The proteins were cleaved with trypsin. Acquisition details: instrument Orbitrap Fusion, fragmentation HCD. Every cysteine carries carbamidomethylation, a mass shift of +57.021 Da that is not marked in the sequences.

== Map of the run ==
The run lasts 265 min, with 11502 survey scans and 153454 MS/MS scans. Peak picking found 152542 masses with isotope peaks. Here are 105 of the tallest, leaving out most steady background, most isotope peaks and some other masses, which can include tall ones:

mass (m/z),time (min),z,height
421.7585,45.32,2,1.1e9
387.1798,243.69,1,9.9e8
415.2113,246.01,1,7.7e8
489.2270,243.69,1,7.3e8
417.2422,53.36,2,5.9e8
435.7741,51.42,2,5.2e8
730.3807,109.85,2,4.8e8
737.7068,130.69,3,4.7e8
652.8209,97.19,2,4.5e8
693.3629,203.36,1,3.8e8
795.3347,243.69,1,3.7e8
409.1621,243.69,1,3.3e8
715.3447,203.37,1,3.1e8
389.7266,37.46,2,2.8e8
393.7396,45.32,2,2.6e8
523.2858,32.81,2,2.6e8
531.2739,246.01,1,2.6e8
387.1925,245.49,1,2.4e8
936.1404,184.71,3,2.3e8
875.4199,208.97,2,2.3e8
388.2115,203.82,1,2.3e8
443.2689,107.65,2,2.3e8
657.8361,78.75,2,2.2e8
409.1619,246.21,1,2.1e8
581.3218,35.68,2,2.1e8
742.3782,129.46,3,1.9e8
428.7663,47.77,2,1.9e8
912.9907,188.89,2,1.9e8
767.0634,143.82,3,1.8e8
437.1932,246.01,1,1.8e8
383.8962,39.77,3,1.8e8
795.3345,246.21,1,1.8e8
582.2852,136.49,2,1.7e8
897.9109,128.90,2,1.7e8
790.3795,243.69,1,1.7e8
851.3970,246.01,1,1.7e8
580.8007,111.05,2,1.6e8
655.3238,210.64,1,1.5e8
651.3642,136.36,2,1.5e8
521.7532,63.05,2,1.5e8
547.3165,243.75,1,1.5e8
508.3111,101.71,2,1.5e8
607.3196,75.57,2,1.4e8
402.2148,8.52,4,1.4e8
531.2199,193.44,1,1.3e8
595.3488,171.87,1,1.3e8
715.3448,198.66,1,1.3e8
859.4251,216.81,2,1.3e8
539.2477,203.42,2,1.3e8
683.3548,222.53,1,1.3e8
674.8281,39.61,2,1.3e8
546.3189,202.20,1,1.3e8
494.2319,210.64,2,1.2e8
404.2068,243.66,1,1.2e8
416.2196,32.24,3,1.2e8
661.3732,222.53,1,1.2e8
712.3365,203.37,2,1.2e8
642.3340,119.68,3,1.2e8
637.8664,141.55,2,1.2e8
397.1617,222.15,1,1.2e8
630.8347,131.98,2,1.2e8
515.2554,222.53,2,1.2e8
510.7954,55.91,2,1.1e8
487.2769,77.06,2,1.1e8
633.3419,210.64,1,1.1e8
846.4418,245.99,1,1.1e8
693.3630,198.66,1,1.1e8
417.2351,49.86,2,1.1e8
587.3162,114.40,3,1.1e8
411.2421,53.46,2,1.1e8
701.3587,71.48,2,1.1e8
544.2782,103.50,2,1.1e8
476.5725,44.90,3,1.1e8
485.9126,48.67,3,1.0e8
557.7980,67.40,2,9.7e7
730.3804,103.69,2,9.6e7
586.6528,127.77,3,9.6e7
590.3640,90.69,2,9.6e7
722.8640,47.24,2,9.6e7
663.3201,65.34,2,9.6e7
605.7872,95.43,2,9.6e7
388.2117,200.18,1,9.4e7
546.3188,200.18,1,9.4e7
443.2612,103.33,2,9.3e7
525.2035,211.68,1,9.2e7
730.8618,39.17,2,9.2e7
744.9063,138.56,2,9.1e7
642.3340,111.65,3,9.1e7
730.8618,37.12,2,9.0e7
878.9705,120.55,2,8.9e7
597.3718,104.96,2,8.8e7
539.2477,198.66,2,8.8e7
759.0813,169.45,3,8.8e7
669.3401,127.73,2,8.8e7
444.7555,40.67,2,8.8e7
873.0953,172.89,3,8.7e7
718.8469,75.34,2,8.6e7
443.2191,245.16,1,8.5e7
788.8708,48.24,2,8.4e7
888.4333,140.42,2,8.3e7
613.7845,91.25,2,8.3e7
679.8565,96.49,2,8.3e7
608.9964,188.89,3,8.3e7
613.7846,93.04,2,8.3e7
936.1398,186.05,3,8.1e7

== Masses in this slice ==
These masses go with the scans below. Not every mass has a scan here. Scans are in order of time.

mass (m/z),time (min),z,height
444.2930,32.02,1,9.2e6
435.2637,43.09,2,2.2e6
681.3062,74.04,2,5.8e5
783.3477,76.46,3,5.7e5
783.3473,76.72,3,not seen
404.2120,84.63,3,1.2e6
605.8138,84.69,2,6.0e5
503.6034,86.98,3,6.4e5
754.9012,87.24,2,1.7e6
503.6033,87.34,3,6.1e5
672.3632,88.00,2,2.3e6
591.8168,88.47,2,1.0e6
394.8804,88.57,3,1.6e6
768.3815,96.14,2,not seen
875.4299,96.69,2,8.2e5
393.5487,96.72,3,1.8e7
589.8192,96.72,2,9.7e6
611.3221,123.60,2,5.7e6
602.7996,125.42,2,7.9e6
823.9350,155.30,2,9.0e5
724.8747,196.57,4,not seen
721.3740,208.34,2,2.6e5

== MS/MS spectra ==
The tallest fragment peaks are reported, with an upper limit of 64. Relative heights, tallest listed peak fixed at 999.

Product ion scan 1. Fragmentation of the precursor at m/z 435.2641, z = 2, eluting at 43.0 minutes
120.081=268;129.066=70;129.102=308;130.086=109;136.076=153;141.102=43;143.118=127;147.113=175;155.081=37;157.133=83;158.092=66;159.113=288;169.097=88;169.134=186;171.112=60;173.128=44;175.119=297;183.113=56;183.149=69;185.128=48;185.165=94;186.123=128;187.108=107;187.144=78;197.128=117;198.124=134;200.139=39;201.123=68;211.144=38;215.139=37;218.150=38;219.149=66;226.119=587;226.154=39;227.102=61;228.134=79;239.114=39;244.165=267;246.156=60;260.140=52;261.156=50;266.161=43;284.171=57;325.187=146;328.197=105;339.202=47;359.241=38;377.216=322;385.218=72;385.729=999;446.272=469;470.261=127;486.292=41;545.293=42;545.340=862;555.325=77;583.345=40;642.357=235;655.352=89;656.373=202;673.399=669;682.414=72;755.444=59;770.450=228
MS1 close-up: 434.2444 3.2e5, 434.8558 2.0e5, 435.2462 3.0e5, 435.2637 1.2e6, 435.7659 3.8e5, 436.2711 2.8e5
Assigned peaks: [(175.119, "y1 +R"), (246.156, "y2 +A"), (359.241, "y3 +L"), (446.272, "y4 +S"), (545.340, "y5 +V"), (673.399, "y7 +AG"), (770.450, "y8 +P"), (385.729, "y8++"), (197.128, "b2 +VP"), (325.187, "b4 +AG"), (158.092, "y1-NH3"), (656.373, "y7-NH3"), (328.197, "y7-H2O++"), (377.216, "y8-NH3++"), (169.134, "a2"), (129.066, "internal AG"), (141.102, "internal PA-CO"), (157.133, "internal LA-CO"), (159.113, "internal VS-CO"), (169.097, "internal PA"), (173.128, "internal SL-CO"), (183.113, "internal SL-H2O"), (185.128, "internal LA"), (187.108, "internal VS"), (201.123, "internal SL"), (226.119, "internal PAG"), (228.134, "internal AGV")]
Putative IDs:
1. VPAGVSLAR 0.95

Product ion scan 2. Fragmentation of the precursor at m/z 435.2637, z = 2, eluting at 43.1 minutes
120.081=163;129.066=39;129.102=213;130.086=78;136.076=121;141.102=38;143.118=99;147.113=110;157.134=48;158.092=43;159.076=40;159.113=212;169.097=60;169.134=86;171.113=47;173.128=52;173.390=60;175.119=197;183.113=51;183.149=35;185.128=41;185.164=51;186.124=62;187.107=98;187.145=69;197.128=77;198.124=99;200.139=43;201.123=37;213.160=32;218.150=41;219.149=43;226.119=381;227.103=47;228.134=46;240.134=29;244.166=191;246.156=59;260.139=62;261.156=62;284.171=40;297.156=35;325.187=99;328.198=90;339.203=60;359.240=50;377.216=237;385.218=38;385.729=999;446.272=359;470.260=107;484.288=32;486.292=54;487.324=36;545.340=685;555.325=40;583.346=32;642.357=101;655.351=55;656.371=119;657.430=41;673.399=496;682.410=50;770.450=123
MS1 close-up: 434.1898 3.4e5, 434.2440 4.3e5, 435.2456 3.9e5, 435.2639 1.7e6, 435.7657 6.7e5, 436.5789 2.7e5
The same precursor as scan 1 and at about the same time. Shared peaks include that scan's y1, y2, y3, y4, y5, y7, y8 and y8++.
Assigned peaks: [(175.119, "y1 +R"), (246.156, "y2 +A"), (359.240, "y3 +L"), (446.272, "y4 +S"), (545.340, "y5 +V"), (673.399, "y7 +AG"), (770.450, "y8 +P"), (385.729, "y8++"), (197.128, "b2 +VP"), (325.187, "b4 +AG"), (158.092, "y1-NH3"), (656.371, "y7-NH3"), (328.198, "y7-H2O++"), (377.216, "y8-NH3++"), (169.134, "a2"), (129.066, "internal AG"), (141.102, "internal PA-CO"), (157.134, "internal LA-CO"), (159.113, "internal VS-CO"), (169.097, "internal PA"), (173.128, "internal SL-CO"), (183.113, "internal SL-H2O"), (185.128, "internal LA"), (187.107, "internal VS"), (201.123, "internal SL"), (226.119, "internal PAG"), (228.134, "internal AGV")]
Putative IDs:
1. VPAGVSLAR 0.95

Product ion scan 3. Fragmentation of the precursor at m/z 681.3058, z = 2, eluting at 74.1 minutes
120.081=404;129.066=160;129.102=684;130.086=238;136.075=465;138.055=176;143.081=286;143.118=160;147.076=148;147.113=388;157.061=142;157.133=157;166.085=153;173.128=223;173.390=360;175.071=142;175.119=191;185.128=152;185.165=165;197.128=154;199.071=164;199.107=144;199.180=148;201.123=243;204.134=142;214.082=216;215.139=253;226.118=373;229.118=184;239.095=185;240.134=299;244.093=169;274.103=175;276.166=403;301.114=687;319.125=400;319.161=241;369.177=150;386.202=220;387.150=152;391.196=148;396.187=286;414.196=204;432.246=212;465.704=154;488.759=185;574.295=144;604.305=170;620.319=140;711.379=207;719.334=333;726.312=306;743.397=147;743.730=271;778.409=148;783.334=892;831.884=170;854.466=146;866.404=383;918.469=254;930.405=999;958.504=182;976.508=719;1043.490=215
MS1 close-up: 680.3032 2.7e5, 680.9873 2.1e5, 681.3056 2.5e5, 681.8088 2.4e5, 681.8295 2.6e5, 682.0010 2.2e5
Assigned peaks: [(147.113, "y1 +K"), (204.134, "y2 +G"), (319.161, "y3 +D"), (726.312, "y6 +PM(ox)Y"), (783.334, "y7 +G"), (930.405, "y8 +F"), (465.704, "y8++"), (1043.490, "y9 +I"), (175.071, "b2 +SS"), (319.125, "b4 +GS"), (129.102, "y1-H2O"), (130.086, "y1-NH3"), (719.334, "y7-CH4SO"), (866.404, "y8-CH4SO"), (157.061, "b2-H2O"), (214.082, "b3-H2O"), (301.114, "b4-H2O"), (414.196, "b5-H2O"), (147.076, "a2"), (120.081, "imm(F)"), (136.075, "imm(Y)")]
Putative IDs:
1. SSGSIFGPM(ox)YDGK 0.95

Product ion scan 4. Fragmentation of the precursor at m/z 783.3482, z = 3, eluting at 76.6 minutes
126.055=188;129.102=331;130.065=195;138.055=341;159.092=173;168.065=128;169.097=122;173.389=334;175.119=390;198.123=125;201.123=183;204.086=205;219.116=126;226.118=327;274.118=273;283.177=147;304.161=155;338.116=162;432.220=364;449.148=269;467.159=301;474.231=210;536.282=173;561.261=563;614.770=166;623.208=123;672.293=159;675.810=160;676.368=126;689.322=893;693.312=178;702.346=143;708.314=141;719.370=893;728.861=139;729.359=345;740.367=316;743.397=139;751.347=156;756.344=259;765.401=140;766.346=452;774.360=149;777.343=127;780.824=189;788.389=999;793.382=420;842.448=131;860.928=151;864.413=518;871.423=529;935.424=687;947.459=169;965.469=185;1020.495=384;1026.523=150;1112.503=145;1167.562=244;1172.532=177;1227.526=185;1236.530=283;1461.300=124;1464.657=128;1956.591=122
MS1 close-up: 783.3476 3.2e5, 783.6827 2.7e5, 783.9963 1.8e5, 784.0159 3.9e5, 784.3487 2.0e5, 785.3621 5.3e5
Assigned peaks: [(175.119, "y1 +R"), (304.161, "y2 +E"), (432.220, "y3 +Q"), (561.261, "y4 +E"), (689.322, "y5 +Q"), (788.389, "y6 +V"), (935.424, "y7 +M(ox)"), (1236.530, "y9 +DW"), (536.282, "b5"), (793.382, "b8 +EGA"), (864.413, "b9 +A"), (965.469, "b10 +T"), (1112.503, "b11 +M(ox)"), (1227.526, "b12 +D"), (780.824, "b14++ +WM(ox)"), (672.293, "y5-NH3"), (871.423, "y7-CH4SO"), (1172.532, "y9-CH4SO"), (947.459, "b10-H2O"), (474.231, "b10-H2O++"), (777.343, "precursor-H2O+++"), (449.148, "internal M(ox)DW"), (159.092, "imm(W)")]
Putative IDs:
1. IGEVHEGAATM(ox)DWM(ox)VQEQER 0.99

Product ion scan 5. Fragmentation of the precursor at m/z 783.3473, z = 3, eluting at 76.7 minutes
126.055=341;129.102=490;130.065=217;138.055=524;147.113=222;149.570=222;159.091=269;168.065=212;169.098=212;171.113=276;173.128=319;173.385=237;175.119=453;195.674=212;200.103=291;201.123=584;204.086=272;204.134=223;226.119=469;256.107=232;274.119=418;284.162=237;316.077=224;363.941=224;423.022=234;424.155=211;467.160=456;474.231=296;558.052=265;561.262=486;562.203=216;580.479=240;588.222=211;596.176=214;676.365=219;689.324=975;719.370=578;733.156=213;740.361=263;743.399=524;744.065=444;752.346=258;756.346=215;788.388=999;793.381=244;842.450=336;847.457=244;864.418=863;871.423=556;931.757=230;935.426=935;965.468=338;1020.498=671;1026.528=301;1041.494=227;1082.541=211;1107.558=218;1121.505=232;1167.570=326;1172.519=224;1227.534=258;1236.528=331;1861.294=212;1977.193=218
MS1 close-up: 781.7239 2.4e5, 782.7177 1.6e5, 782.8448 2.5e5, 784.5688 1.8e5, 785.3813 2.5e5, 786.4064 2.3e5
The same precursor as scan 4 and at about the same time. Shared peaks include that scan's b10, b12, y1, y4, y5, y6, y7 and y9.
Assigned peaks: [(175.119, "y1 +R"), (561.262, "y4 +EQE"), (689.324, "y5 +Q"), (788.388, "y6 +V"), (935.426, "y7 +M(ox)"), (1121.505, "y8 +W"), (1236.528, "y9 +D"), (171.113, "b2 +IG"), (793.381, "b8"), (864.418, "b9 +A"), (965.468, "b10 +T"), (1227.534, "b12 +M(ox)D"), (871.423, "y7-CH4SO"), (474.231, "b10-H2O++"), (200.103, "internal GAA"), (159.091, "imm(W)")]
Putative IDs:
1. IGEVHEGAATM(ox)DWM(ox)VQEQER 0.99

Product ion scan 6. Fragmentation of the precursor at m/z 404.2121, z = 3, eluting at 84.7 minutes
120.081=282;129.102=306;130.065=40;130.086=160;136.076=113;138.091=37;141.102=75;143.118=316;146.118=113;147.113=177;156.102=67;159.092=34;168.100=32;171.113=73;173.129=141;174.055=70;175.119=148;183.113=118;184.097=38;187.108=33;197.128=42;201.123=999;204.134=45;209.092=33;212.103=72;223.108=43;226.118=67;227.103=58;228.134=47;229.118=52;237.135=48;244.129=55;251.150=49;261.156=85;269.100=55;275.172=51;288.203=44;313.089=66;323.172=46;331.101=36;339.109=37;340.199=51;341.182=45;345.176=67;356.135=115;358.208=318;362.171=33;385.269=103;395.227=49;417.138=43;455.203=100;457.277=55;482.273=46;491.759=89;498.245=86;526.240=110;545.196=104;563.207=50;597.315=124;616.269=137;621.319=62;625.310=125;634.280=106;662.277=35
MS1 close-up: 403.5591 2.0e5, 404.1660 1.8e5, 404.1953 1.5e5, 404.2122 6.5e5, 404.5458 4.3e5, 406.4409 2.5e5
Assigned peaks: [(147.113, "y1 +K"), (261.156, "y2 +N"), (358.208, "y3 +P"), (457.277, "y4 +V"), (491.759, "y8++"), (229.118, "b2 +DL"), (129.102, "y1-H2O"), (130.086, "y1-NH3"), (244.129, "y2-NH3"), (340.199, "y3-H2O"), (341.182, "y3-NH3"), (201.123, "a2"), (455.203, "internal W(diox)HV"), (526.240, "internal GIW(diox)H"), (159.092, "imm(W)")]
Putative IDs:
1. DLGIW(diox)HVPNK 0.85

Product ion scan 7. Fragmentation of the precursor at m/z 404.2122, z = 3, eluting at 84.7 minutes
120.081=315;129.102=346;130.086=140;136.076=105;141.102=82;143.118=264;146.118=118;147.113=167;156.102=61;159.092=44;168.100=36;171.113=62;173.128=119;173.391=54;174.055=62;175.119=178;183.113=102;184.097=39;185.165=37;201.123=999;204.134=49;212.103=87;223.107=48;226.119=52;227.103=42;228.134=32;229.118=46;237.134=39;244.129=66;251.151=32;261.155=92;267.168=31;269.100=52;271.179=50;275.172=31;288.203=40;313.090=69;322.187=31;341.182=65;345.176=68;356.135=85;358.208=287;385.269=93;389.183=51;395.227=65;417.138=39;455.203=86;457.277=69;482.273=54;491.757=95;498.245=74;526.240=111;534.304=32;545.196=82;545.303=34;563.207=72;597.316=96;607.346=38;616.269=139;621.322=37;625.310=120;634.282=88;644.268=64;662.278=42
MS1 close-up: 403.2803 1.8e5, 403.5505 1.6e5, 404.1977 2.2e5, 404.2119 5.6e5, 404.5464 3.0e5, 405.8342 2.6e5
Same precursor as scan 6 and at about the same time. Shared peaks include scan 6's b2, y1, y2, y3, y4 and y8++.
Assigned peaks: [(147.113, "y1 +K"), (261.155, "y2 +N"), (358.208, "y3 +P"), (457.277, "y4 +V"), (491.757, "y8++"), (229.118, "b2 +DL"), (129.102, "y1-H2O"), (130.086, "y1-NH3"), (244.129, "y2-NH3"), (341.182, "y3-NH3"), (201.123, "a2"), (389.183, "internal GIW(diox)"), (455.203, "internal W(diox)HV"), (526.240, "internal GIW(diox)H"), (159.092, "imm(W)")]
Putative IDs:
1. DLGIW(diox)HVPNK 0.85

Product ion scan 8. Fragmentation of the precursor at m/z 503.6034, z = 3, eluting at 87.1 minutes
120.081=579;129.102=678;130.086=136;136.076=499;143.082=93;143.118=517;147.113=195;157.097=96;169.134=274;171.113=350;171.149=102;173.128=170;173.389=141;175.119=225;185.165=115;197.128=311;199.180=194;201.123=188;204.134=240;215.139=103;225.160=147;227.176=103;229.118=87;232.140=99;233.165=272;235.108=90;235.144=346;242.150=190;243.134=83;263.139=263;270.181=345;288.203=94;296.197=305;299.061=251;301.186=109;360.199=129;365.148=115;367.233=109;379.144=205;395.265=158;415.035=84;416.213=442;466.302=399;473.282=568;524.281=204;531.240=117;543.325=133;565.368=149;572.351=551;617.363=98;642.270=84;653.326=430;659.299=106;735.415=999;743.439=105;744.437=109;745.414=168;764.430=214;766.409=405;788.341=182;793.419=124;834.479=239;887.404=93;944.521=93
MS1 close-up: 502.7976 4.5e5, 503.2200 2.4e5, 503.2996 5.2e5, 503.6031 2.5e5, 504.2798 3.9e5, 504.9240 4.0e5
Assigned peaks: [(147.113, "y1 +K"), (204.134, "y2 +G"), (416.213, "y4 +PD"), (531.240, "y5 +D"), (659.299, "y6 +Q"), (788.341, "y7 +E"), (887.404, "y8 +V"), (157.097, "b2 +GV"), (130.086, "y1-NH3"), (642.270, "y6-NH3"), (129.102, "a2")]
Putative IDs:
1. GVPVVVAVEQDPDGK 0.99

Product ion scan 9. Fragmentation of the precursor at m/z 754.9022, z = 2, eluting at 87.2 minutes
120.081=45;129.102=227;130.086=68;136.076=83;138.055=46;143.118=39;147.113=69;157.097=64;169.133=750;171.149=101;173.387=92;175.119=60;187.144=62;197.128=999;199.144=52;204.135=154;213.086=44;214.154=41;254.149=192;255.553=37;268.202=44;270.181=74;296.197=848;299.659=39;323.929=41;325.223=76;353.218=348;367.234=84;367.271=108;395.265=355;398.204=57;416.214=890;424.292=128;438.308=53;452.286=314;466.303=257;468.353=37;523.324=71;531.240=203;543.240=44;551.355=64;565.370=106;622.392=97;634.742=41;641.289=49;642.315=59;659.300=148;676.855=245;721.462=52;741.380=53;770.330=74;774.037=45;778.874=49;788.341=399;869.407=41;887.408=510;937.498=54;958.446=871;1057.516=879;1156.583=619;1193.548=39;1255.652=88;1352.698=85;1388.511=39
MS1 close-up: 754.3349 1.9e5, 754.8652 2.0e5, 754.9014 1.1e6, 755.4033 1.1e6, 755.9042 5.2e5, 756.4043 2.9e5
Same neutral mass as scan 8, in a different charge state and at about the same time. Recurring here: that scan's b2, y1, y2, y4, y5, y6, y7 and y8.
Assigned peaks: [(147.113, "y1 +K"), (204.135, "y2 +G"), (416.214, "y4 +PD"), (531.240, "y5 +D"), (659.300, "y6 +Q"), (788.341, "y7 +E"), (887.408, "y8 +V"), (958.446, "y9 +A"), (1057.516, "y10 +V"), (1156.583, "y11 +V"), (1255.652, "y12 +V"), (1352.698, "y13 +P"), (676.855, "y13++"), (157.097, "b2 +GV"), (254.149, "b3 +P"), (353.218, "b4 +V"), (452.286, "b5 +V"), (551.355, "b6 +V"), (622.392, "b7 +A"), (721.462, "b8 +V"), (130.086, "y1-NH3"), (398.204, "y4-H2O"), (641.289, "y6-H2O"), (770.330, "y7-H2O"), (869.407, "y8-H2O"), (129.102, "a2"), (325.223, "a4"), (424.292, "a5"), (169.133, "internal VP-CO"), (171.149, "internal VV-CO"), (197.128, "internal VP"), (199.144, "internal VV"), (213.086, "internal DP"), (270.181, "internal VVA"), (296.197, "internal VPV"), (395.265, "internal VPVV"), (466.303, "internal PVVVA"), (565.370, "internal PVVVAV")]
Putative IDs:
1. GVPVVVAVEQDPDGK 0.99

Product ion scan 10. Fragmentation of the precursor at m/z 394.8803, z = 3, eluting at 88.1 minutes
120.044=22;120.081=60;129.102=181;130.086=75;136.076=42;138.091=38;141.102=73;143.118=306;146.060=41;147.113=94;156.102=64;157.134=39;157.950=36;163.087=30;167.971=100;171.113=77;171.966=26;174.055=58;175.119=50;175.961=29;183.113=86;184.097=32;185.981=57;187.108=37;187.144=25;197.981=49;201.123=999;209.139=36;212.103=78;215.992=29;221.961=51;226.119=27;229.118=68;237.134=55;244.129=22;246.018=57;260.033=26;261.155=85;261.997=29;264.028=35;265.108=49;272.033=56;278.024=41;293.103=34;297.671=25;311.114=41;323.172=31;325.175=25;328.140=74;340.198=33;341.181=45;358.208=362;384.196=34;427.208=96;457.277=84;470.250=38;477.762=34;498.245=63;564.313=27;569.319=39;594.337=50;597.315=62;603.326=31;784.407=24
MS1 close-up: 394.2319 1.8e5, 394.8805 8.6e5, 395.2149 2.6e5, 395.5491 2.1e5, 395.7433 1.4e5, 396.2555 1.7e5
Against scan 6, this peptide measures about 28.00 Da lighter. Recurring here: scan 6's b2, y1, y2, y3 and y4. Moved by the same mass, divided by the ion's charge: that scan's y8++ to 477.762.
Assigned peaks: [(147.113, "y1 +K"), (261.155, "y2 +N"), (358.208, "y3 +P"), (457.277, "y4 +V"), (594.337, "y5 +H"), (297.671, "y5++"), (784.407, "y6 +W(kyn)"), (477.762, "y8++ +GI"), (229.118, "b2 +DL"), (129.102, "y1-H2O"), (130.086, "y1-NH3"), (244.129, "y2-NH3"), (340.198, "y3-H2O"), (341.181, "y3-NH3"), (384.196, "y6-NH3++"), (201.123, "a2"), (143.118, "internal LG-CO"), (171.113, "internal LG"), (209.139, "internal HV-CO"), (212.103, "internal PN"), (237.134, "internal HV"), (328.140, "internal W(kyn)H"), (427.208, "internal W(kyn)HV"), (498.245, "internal GIW(kyn)H")]
Putative IDs:
1. DLGIW(kyn)HVPNK 0.90

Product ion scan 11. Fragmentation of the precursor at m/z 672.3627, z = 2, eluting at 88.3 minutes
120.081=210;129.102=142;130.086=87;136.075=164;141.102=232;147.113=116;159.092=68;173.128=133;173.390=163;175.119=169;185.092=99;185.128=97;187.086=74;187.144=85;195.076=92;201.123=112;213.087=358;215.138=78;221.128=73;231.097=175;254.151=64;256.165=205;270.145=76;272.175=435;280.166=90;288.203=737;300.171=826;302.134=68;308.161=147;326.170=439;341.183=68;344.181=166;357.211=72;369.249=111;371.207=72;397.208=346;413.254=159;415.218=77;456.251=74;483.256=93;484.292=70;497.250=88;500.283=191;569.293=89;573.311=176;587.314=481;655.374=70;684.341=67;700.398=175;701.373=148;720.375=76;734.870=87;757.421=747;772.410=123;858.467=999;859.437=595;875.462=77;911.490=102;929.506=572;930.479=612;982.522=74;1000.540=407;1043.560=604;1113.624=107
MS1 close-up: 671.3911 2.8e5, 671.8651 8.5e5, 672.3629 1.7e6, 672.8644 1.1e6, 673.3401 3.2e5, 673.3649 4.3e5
Assigned peaks: [(175.119, "y1 +R"), (288.203, "y2 +I"), (500.283, "y4 +PD"), (700.398, "y6 +IS"), (858.467, "y8 +TG"), (929.506, "y9 +A"), (1000.540, "y10 +A"), (1113.624, "y11 +L"), (231.097, "b2 +ET"), (344.181, "b3 +L"), (415.218, "b4 +A"), (483.256, "y4-NH3"), (911.490, "y9-H2O"), (456.251, "y9-H2O++"), (982.522, "y10-H2O"), (213.087, "b2-H2O"), (326.170, "b3-H2O"), (397.208, "b4-H2O"), (569.293, "b6-H2O"), (173.128, "internal IS-CO"), (185.092, "internal SP"), (185.128, "internal LA"), (187.144, "internal TL-CO"), (201.123, "internal IS"), (215.138, "internal TL"), (256.165, "internal LAA"), (357.211, "internal TLAA")]
Putative IDs:
1. ETLAATGISPDIR 0.99

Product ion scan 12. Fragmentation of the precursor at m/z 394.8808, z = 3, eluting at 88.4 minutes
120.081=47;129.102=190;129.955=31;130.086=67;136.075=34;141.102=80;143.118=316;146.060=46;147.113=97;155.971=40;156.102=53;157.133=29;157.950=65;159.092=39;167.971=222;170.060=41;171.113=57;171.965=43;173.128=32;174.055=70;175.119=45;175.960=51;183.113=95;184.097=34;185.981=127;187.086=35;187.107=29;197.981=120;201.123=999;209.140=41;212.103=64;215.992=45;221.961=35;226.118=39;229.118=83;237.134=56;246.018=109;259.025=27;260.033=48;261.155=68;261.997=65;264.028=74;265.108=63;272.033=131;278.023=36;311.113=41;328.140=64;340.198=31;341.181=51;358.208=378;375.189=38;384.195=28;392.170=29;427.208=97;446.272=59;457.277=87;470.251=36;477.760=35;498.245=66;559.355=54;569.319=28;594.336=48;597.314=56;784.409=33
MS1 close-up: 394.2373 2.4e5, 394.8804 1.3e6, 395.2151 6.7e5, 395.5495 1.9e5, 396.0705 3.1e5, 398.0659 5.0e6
The same precursor as scan 10 and at about the same time. Recurring here: that scan's b2, y1, y2, y3, y4, y5, y6 and y8++.
Assigned peaks: [(147.113, "y1 +K"), (261.155, "y2 +N"), (358.208, "y3 +P"), (457.277, "y4 +V"), (594.336, "y5 +H"), (784.409, "y6 +W(kyn)"), (477.760, "y8++ +GI"), (229.118, "b2 +DL"), (129.102, "y1-H2O"), (130.086, "y1-NH3"), (340.198, "y3-H2O"), (341.181, "y3-NH3"), (384.195, "y6-NH3++"), (201.123, "a2"), (427.208, "internal W(kyn)HV"), (498.245, "internal GIW(kyn)H"), (159.092, "imm(W)")]
Putative IDs:
1. DLGIW(kyn)HVPNK 0.90

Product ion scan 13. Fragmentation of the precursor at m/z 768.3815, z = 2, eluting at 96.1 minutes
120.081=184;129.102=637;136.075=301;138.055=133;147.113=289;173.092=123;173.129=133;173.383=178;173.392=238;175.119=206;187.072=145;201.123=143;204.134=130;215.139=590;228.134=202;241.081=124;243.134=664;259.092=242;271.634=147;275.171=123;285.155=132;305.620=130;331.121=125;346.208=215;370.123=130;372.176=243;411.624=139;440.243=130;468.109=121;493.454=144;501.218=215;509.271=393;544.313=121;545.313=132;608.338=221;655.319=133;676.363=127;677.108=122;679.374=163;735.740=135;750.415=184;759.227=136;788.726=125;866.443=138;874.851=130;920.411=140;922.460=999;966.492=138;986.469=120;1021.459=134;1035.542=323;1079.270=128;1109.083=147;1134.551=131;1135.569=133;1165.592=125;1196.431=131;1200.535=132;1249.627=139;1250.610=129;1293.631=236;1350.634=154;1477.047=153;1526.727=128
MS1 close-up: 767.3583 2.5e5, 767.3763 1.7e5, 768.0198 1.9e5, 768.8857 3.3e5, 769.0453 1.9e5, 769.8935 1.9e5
Assigned peaks: [(147.113, "y1 +K"), (275.171, "y3 +GA"), (346.208, "y4 +A"), (509.271, "y5 +Y"), (608.338, "y6 +V"), (679.374, "y7 +A"), (750.415, "y8 +A"), (922.460, "y10 +GD"), (1035.542, "y11 +L"), (1293.631, "y13 +EE"), (243.134, "b2 +IE"), (372.176, "b3 +E"), (501.218, "b4 +E"), (129.102, "y1-H2O"), (201.123, "y2-NH3"), (215.139, "a2"), (187.072, "internal DA"), (241.081, "internal EE-H2O"), (259.092, "internal EE"), (136.075, "imm(Y)")]
Putative IDs:
1. IEEELGDAAVYAGAK 0.99

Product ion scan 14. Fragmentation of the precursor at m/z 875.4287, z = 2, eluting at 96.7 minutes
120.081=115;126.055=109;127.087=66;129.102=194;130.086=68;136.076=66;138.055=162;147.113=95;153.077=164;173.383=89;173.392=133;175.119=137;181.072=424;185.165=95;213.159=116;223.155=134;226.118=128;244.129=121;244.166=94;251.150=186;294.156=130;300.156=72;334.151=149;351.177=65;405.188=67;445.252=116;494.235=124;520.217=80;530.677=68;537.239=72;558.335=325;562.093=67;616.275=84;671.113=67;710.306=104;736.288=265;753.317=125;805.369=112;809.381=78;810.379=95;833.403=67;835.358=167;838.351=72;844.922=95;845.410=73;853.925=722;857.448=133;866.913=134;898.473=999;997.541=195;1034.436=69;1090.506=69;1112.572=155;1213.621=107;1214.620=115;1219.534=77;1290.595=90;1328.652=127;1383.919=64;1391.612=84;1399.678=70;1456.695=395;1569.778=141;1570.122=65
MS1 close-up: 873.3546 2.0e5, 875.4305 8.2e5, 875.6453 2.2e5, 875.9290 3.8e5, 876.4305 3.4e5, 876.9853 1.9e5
Assigned peaks: [(175.119, "y1 +R"), (445.252, "y5"), (558.335, "y6 +I"), (898.473, "y10"), (997.541, "y11 +V"), (1112.572, "y12 +D"), (1213.621, "y13 +T"), (1328.652, "y14 +D"), (1399.678, "y15 +A"), (1456.695, "y16 +G"), (1569.778, "y17 +I"), (181.072, "b1 +(carb)-H"), (294.156, "b2 +I"), (351.177, "b3 +G"), (537.239, "b5 +AD"), (753.317, "b7 +TD"), (153.077, "a1"), (866.913, "precursor-NH3++"), (226.118, "internal PAG"), (1214.620, "y13 13C")]
Putative IDs:
1. (carb)-HIGADTDVPAGDIGVGGR 0.90

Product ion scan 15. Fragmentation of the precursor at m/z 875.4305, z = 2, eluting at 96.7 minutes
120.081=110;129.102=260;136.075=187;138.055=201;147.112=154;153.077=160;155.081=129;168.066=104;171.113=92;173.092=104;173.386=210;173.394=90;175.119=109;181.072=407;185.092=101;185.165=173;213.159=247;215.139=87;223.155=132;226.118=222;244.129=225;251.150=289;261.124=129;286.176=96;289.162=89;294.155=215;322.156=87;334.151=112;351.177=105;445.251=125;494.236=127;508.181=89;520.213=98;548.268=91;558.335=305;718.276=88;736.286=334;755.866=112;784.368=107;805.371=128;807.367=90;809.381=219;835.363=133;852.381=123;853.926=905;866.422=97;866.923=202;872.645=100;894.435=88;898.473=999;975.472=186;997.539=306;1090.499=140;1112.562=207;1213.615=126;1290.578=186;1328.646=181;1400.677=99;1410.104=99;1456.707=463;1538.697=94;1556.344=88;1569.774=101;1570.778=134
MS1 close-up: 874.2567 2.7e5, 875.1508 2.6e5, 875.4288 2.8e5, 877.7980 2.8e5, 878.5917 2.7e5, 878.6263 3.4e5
Same precursor as scan 14 and at about the same time. Recurring here: scan 14's y6, y10, y11, y12, y13, y14, y16 and y17.
Assigned peaks: [(175.119, "y1 +R"), (289.162, "y3 +GG"), (445.251, "y5 +GV"), (558.335, "y6 +I"), (898.473, "y10"), (997.539, "y11 +V"), (1112.562, "y12 +D"), (1213.615, "y13 +T"), (1328.646, "y14 +D"), (1456.707, "y16 +GA"), (1569.774, "y17 +I"), (181.072, "b1 +(carb)-H"), (294.155, "b2 +I"), (351.177, "b3 +G"), (852.381, "b8"), (548.268, "y12-NH3++"), (153.077, "a1"), (866.422, "precursor-H2O++"), (866.923, "precursor-NH3++"), (226.118, "internal PAG"), (1570.778, "y17 13C")]
Putative IDs:
1. (carb)-HIGADTDVPAGDIGVGGR 0.90

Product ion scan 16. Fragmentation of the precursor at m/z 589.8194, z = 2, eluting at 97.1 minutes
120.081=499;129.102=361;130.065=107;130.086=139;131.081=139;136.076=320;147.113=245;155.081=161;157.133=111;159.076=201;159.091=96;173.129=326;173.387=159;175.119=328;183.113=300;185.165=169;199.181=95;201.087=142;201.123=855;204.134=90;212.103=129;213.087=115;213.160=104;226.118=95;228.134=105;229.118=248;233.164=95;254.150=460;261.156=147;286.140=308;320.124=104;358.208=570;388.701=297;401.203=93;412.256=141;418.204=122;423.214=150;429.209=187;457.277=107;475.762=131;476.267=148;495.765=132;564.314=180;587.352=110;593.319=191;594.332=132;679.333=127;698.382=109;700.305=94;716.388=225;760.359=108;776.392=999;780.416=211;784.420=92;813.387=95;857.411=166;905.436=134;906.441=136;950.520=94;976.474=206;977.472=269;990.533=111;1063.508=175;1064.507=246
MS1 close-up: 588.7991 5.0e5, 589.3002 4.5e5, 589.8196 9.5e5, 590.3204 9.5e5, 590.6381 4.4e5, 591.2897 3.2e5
Compared with scan 10, this peptide measures about 3.99 Da lighter. Shared peaks include scan 10's b2, y1, y2, y3, y4 and y5. Shifted by that mass, divided by the ion's charge: that scan's y6 to 780.416, y8++ to 475.762.
Assigned peaks: [(147.113, "y1 +K"), (261.156, "y2 +N"), (358.208, "y3 +P"), (457.277, "y4 +V"), (594.332, "y5 +H"), (780.416, "y6 +W"), (950.520, "y8 +GI"), (475.762, "y8++"), (229.118, "b2 +DL"), (286.140, "b3 +G"), (129.102, "y1-H2O"), (130.086, "y1-NH3"), (201.123, "a2"), (423.214, "internal WHV"), (159.091, "imm(W)"), (476.267, "y8++ 13C")]
Putative IDs:
1. DLGIWHVPNK 0.99

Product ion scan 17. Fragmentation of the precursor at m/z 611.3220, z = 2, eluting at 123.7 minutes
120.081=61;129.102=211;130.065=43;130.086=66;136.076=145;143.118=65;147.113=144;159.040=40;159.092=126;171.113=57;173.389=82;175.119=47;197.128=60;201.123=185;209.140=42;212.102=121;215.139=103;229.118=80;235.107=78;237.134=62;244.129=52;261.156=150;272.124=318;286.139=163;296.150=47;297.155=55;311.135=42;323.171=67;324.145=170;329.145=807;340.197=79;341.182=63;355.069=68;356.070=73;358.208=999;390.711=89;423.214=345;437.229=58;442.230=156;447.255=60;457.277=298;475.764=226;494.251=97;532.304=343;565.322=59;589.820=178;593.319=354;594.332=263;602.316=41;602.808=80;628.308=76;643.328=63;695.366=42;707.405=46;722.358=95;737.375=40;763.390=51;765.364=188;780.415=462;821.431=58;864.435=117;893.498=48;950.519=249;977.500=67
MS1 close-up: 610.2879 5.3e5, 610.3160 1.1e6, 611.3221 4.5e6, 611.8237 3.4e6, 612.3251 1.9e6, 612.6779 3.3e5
Against scan 16, the neutral mass is about 43.01 Da heavier. Shared peaks include that scan's y1, y2, y3, y4, y5, y6, y8 and y8++. Shifted by that mass: scan 16's b2 to 272.124, b3 to 329.145.
Assigned peaks: [(147.113, "y1 +K"), (261.156, "y2 +N"), (358.208, "y3 +P"), (457.277, "y4 +V"), (594.332, "y5 +H"), (780.415, "y6 +W"), (390.711, "y6++"), (893.498, "y7 +I"), (447.255, "y7++"), (950.519, "y8 +G"), (475.764, "y8++"), (532.304, "y9++ +L"), (159.040, "b1 +(carb)-D"), (272.124, "b2 +L"), (329.145, "b3 +G"), (442.230, "b4 +I"), (628.308, "b5 +W"), (765.364, "b6 +H"), (864.435, "b7 +V"), (129.102, "y1-H2O"), (130.086, "y1-NH3"), (340.197, "y3-H2O"), (341.182, "y3-NH3"), (763.390, "y6-NH3"), (311.135, "b3-H2O"), (244.129, "a2"), (737.375, "a6"), (602.316, "precursor-H2O++"), (602.808, "precursor-NH3++"), (143.118, "internal LG-CO"), (171.113, "internal LG"), (197.128, "internal VP"), (209.140, "internal HV-CO"), (212.102, "internal PN"), (237.134, "internal HV"), (296.150, "internal WH-CO"), (324.145, "internal WH"), (423.214, "internal WHV"), (437.229, "internal IWH"), (494.251, "internal GIWH"), (159.092, "imm(W)")]
Putative IDs:
1. (carb)-DLGIWHVPNK 0.90

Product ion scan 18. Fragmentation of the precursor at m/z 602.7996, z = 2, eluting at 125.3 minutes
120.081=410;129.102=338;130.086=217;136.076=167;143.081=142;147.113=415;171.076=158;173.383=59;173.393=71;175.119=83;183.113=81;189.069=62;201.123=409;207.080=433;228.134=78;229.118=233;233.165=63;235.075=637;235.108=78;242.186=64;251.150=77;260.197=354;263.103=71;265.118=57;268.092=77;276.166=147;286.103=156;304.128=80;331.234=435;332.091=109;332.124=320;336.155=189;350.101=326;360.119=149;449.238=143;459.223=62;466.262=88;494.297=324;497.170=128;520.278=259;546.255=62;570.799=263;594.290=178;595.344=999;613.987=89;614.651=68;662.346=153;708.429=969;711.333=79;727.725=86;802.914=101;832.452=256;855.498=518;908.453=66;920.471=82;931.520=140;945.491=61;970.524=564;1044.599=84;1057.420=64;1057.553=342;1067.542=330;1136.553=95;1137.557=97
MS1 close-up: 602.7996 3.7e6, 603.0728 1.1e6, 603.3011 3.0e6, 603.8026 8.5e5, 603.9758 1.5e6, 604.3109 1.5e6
Assigned peaks: [(147.113, "y1 +K"), (260.197, "y2 +L"), (331.234, "y3 +A"), (494.297, "y4 +Y"), (595.344, "y5 +T"), (708.429, "y6 +L"), (855.498, "y7 +F"), (970.524, "y8 +D"), (1057.553, "y9 +S"), (235.075, "b2 +M(ox)S"), (350.101, "b3 +D"), (497.170, "b4 +F"), (129.102, "y1-H2O"), (130.086, "y1-NH3"), (242.186, "y2-H2O"), (520.278, "y9-H2O++"), (171.076, "b2-CH4SO"), (286.103, "b3-CH4SO"), (332.091, "b3-H2O"), (546.255, "b5-CH4SO"), (207.080, "a2"), (570.799, "precursor-CH4SO++"), (594.290, "precursor-NH3++"), (235.108, "internal YA"), (263.103, "internal DF"), (265.118, "internal TY"), (336.155, "internal TYA"), (449.238, "internal LTYA"), (120.081, "imm(F)"), (136.076, "imm(Y)")]
Putative IDs:
1. M(ox)SDFLTYALK 0.99

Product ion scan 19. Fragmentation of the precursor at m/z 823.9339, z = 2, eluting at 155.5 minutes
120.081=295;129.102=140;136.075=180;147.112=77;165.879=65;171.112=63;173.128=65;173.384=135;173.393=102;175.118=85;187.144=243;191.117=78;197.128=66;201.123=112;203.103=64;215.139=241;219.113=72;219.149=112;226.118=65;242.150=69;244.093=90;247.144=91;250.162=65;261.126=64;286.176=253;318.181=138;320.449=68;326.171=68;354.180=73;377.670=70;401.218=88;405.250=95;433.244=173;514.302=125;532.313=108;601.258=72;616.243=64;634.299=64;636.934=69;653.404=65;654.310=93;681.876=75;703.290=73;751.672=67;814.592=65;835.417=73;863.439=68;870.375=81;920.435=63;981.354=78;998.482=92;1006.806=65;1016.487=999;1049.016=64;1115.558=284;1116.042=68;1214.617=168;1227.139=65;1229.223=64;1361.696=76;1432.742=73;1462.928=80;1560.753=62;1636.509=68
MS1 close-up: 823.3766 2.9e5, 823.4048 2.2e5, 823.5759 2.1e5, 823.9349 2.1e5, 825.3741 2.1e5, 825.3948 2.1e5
Assigned peaks: [(147.112, "y1 +K"), (634.299, "y6"), (1016.487, "y10"), (1115.558, "y11 +V"), (1214.617, "y12 +V"), (1361.696, "y13 +F"), (1432.742, "y14 +A"), (215.139, "b2 +TL"), (286.176, "b3 +A"), (433.244, "b4 +F"), (532.313, "b5 +V"), (129.102, "y1-H2O"), (998.482, "y10-H2O"), (197.128, "b2-H2O"), (514.302, "b5-H2O"), (187.144, "a2"), (405.250, "a4"), (171.112, "internal GL"), (191.117, "internal AF-CO"), (219.113, "internal AF"), (219.149, "internal FV-CO"), (247.144, "internal FV"), (318.181, "internal AFV"), (120.081, "imm(F)")]
Putative IDs:
1. TLAFVVPGLDEAASEK 0.90

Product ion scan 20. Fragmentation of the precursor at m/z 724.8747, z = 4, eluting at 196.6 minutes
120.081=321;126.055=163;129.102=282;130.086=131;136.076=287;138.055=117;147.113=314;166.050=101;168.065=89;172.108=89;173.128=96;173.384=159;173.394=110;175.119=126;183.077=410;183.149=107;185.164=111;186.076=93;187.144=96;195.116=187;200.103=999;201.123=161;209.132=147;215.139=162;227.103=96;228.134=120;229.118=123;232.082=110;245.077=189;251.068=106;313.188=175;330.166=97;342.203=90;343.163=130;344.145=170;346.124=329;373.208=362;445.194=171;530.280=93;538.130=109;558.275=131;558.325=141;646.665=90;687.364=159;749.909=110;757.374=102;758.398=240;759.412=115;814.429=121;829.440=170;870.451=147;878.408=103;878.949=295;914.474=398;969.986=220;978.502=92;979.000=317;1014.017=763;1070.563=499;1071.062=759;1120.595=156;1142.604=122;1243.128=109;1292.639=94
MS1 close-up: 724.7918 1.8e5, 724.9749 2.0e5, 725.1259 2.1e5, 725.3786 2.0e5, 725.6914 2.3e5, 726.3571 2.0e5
Assigned peaks: [(147.113, "y1 +K"), (373.208, "y3 +PE"), (558.325, "y5 +GK"), (687.364, "y6 +E"), (758.398, "y7 +A"), (829.440, "y8 +A"), (1142.604, "y11 +AEL"), (749.909, "y14++ +DIK"), (814.429, "y15++ +E"), (878.949, "y16++ +E"), (914.474, "y17++ +A"), (978.502, "y18++ +Q"), (1014.017, "y19++ +A"), (1070.563, "y20++ +I"), (1292.639, "y24++"), (200.103, "b2 +AQ"), (313.188, "b3 +L"), (757.374, "b7"), (870.451, "b8 +I"), (129.102, "y1-H2O"), (130.086, "y1-NH3"), (969.986, "y18-NH3++"), (183.077, "b2-NH3"), (172.108, "a2"), (187.144, "internal LT-CO"), (201.123, "internal EV-CO"), (215.139, "internal LT"), (227.103, "internal PE"), (229.118, "internal EV"), (245.077, "internal DE"), (330.166, "internal LTD"), (342.203, "internal EVI"), (344.145, "internal DEV"), (346.124, "internal TDE"), (445.194, "internal TDEV"), (1071.062, "y20++ 13C")]
Putative IDs:
1. AQLTDEVIAQAEEDIKAELAAEGKPEK 0.99

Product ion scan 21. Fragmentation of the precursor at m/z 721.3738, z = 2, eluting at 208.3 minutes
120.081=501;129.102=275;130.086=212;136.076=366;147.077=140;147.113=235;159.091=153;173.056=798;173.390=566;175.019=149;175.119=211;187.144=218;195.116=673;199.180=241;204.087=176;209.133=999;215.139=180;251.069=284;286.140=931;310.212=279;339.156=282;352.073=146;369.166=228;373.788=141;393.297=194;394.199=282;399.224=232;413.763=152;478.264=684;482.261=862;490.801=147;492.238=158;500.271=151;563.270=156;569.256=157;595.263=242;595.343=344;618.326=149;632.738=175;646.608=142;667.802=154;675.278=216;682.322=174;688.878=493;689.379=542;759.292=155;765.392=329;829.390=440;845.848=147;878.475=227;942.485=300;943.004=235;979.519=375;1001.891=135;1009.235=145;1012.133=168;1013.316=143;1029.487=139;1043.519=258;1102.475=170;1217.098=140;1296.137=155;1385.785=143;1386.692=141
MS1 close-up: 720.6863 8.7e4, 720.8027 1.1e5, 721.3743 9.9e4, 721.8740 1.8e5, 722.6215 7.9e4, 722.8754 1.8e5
Assigned peaks: [(147.113, "y1 +K"), (478.264, "y4 +PFS"), (682.322, "y6 +GM(ox)"), (829.390, "y7 +F"), (1043.519, "y9 +TL"), (173.056, "b1 +(carb)-E"), (286.140, "b2 +L"), (399.224, "b3 +L"), (500.271, "b4 +T"), (129.102, "y1-H2O"), (130.086, "y1-NH3"), (618.326, "y6-CH4SO"), (765.392, "y7-CH4SO"), (878.475, "y8-CH4SO"), (979.519, "y9-CH4SO"), (482.261, "b4-H2O"), (595.343, "b5-H2O"), (120.081, "imm(F)")]
Putative IDs:
1. (carb)-ELLTLFGM(ox)PFSK 0.90

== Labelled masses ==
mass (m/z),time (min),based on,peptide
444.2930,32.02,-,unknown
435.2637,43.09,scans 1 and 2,VPAGVSLAR
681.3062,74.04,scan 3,SSGSIFGPM(ox)YDGK
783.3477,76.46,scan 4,IGEVHEGAATM(ox)DWM(ox)VQEQER
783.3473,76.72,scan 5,IGEVHEGAATM(ox)DWM(ox)VQEQER
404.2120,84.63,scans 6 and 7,DLGIW(diox)HVPNK
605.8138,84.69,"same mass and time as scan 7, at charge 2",DLGIW(diox)HVPNK
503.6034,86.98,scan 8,GVPVVVAVEQDPDGK
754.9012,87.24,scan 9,GVPVVVAVEQDPDGK
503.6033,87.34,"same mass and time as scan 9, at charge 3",GVPVVVAVEQDPDGK
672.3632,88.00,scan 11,ETLAATGISPDIR
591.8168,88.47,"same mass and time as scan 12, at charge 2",DLGIW(kyn)HVPNK
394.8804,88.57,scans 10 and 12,DLGIW(kyn)HVPNK
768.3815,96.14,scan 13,IEEELGDAAVYAGAK
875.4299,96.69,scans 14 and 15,(carb)-HIGADTDVPAGDIGVGGR
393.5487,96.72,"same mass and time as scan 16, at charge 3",DLGIWHVPNK
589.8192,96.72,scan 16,DLGIWHVPNK
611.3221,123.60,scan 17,(carb)-DLGIWHVPNK
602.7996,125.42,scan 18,M(ox)SDFLTYALK
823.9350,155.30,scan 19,TLAFVVPGLDEAASEK
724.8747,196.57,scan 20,AQLTDEVIAQAEEDIKAELAAEGKPEK
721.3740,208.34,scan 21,(carb)-ELLTLFGM(ox)PFSK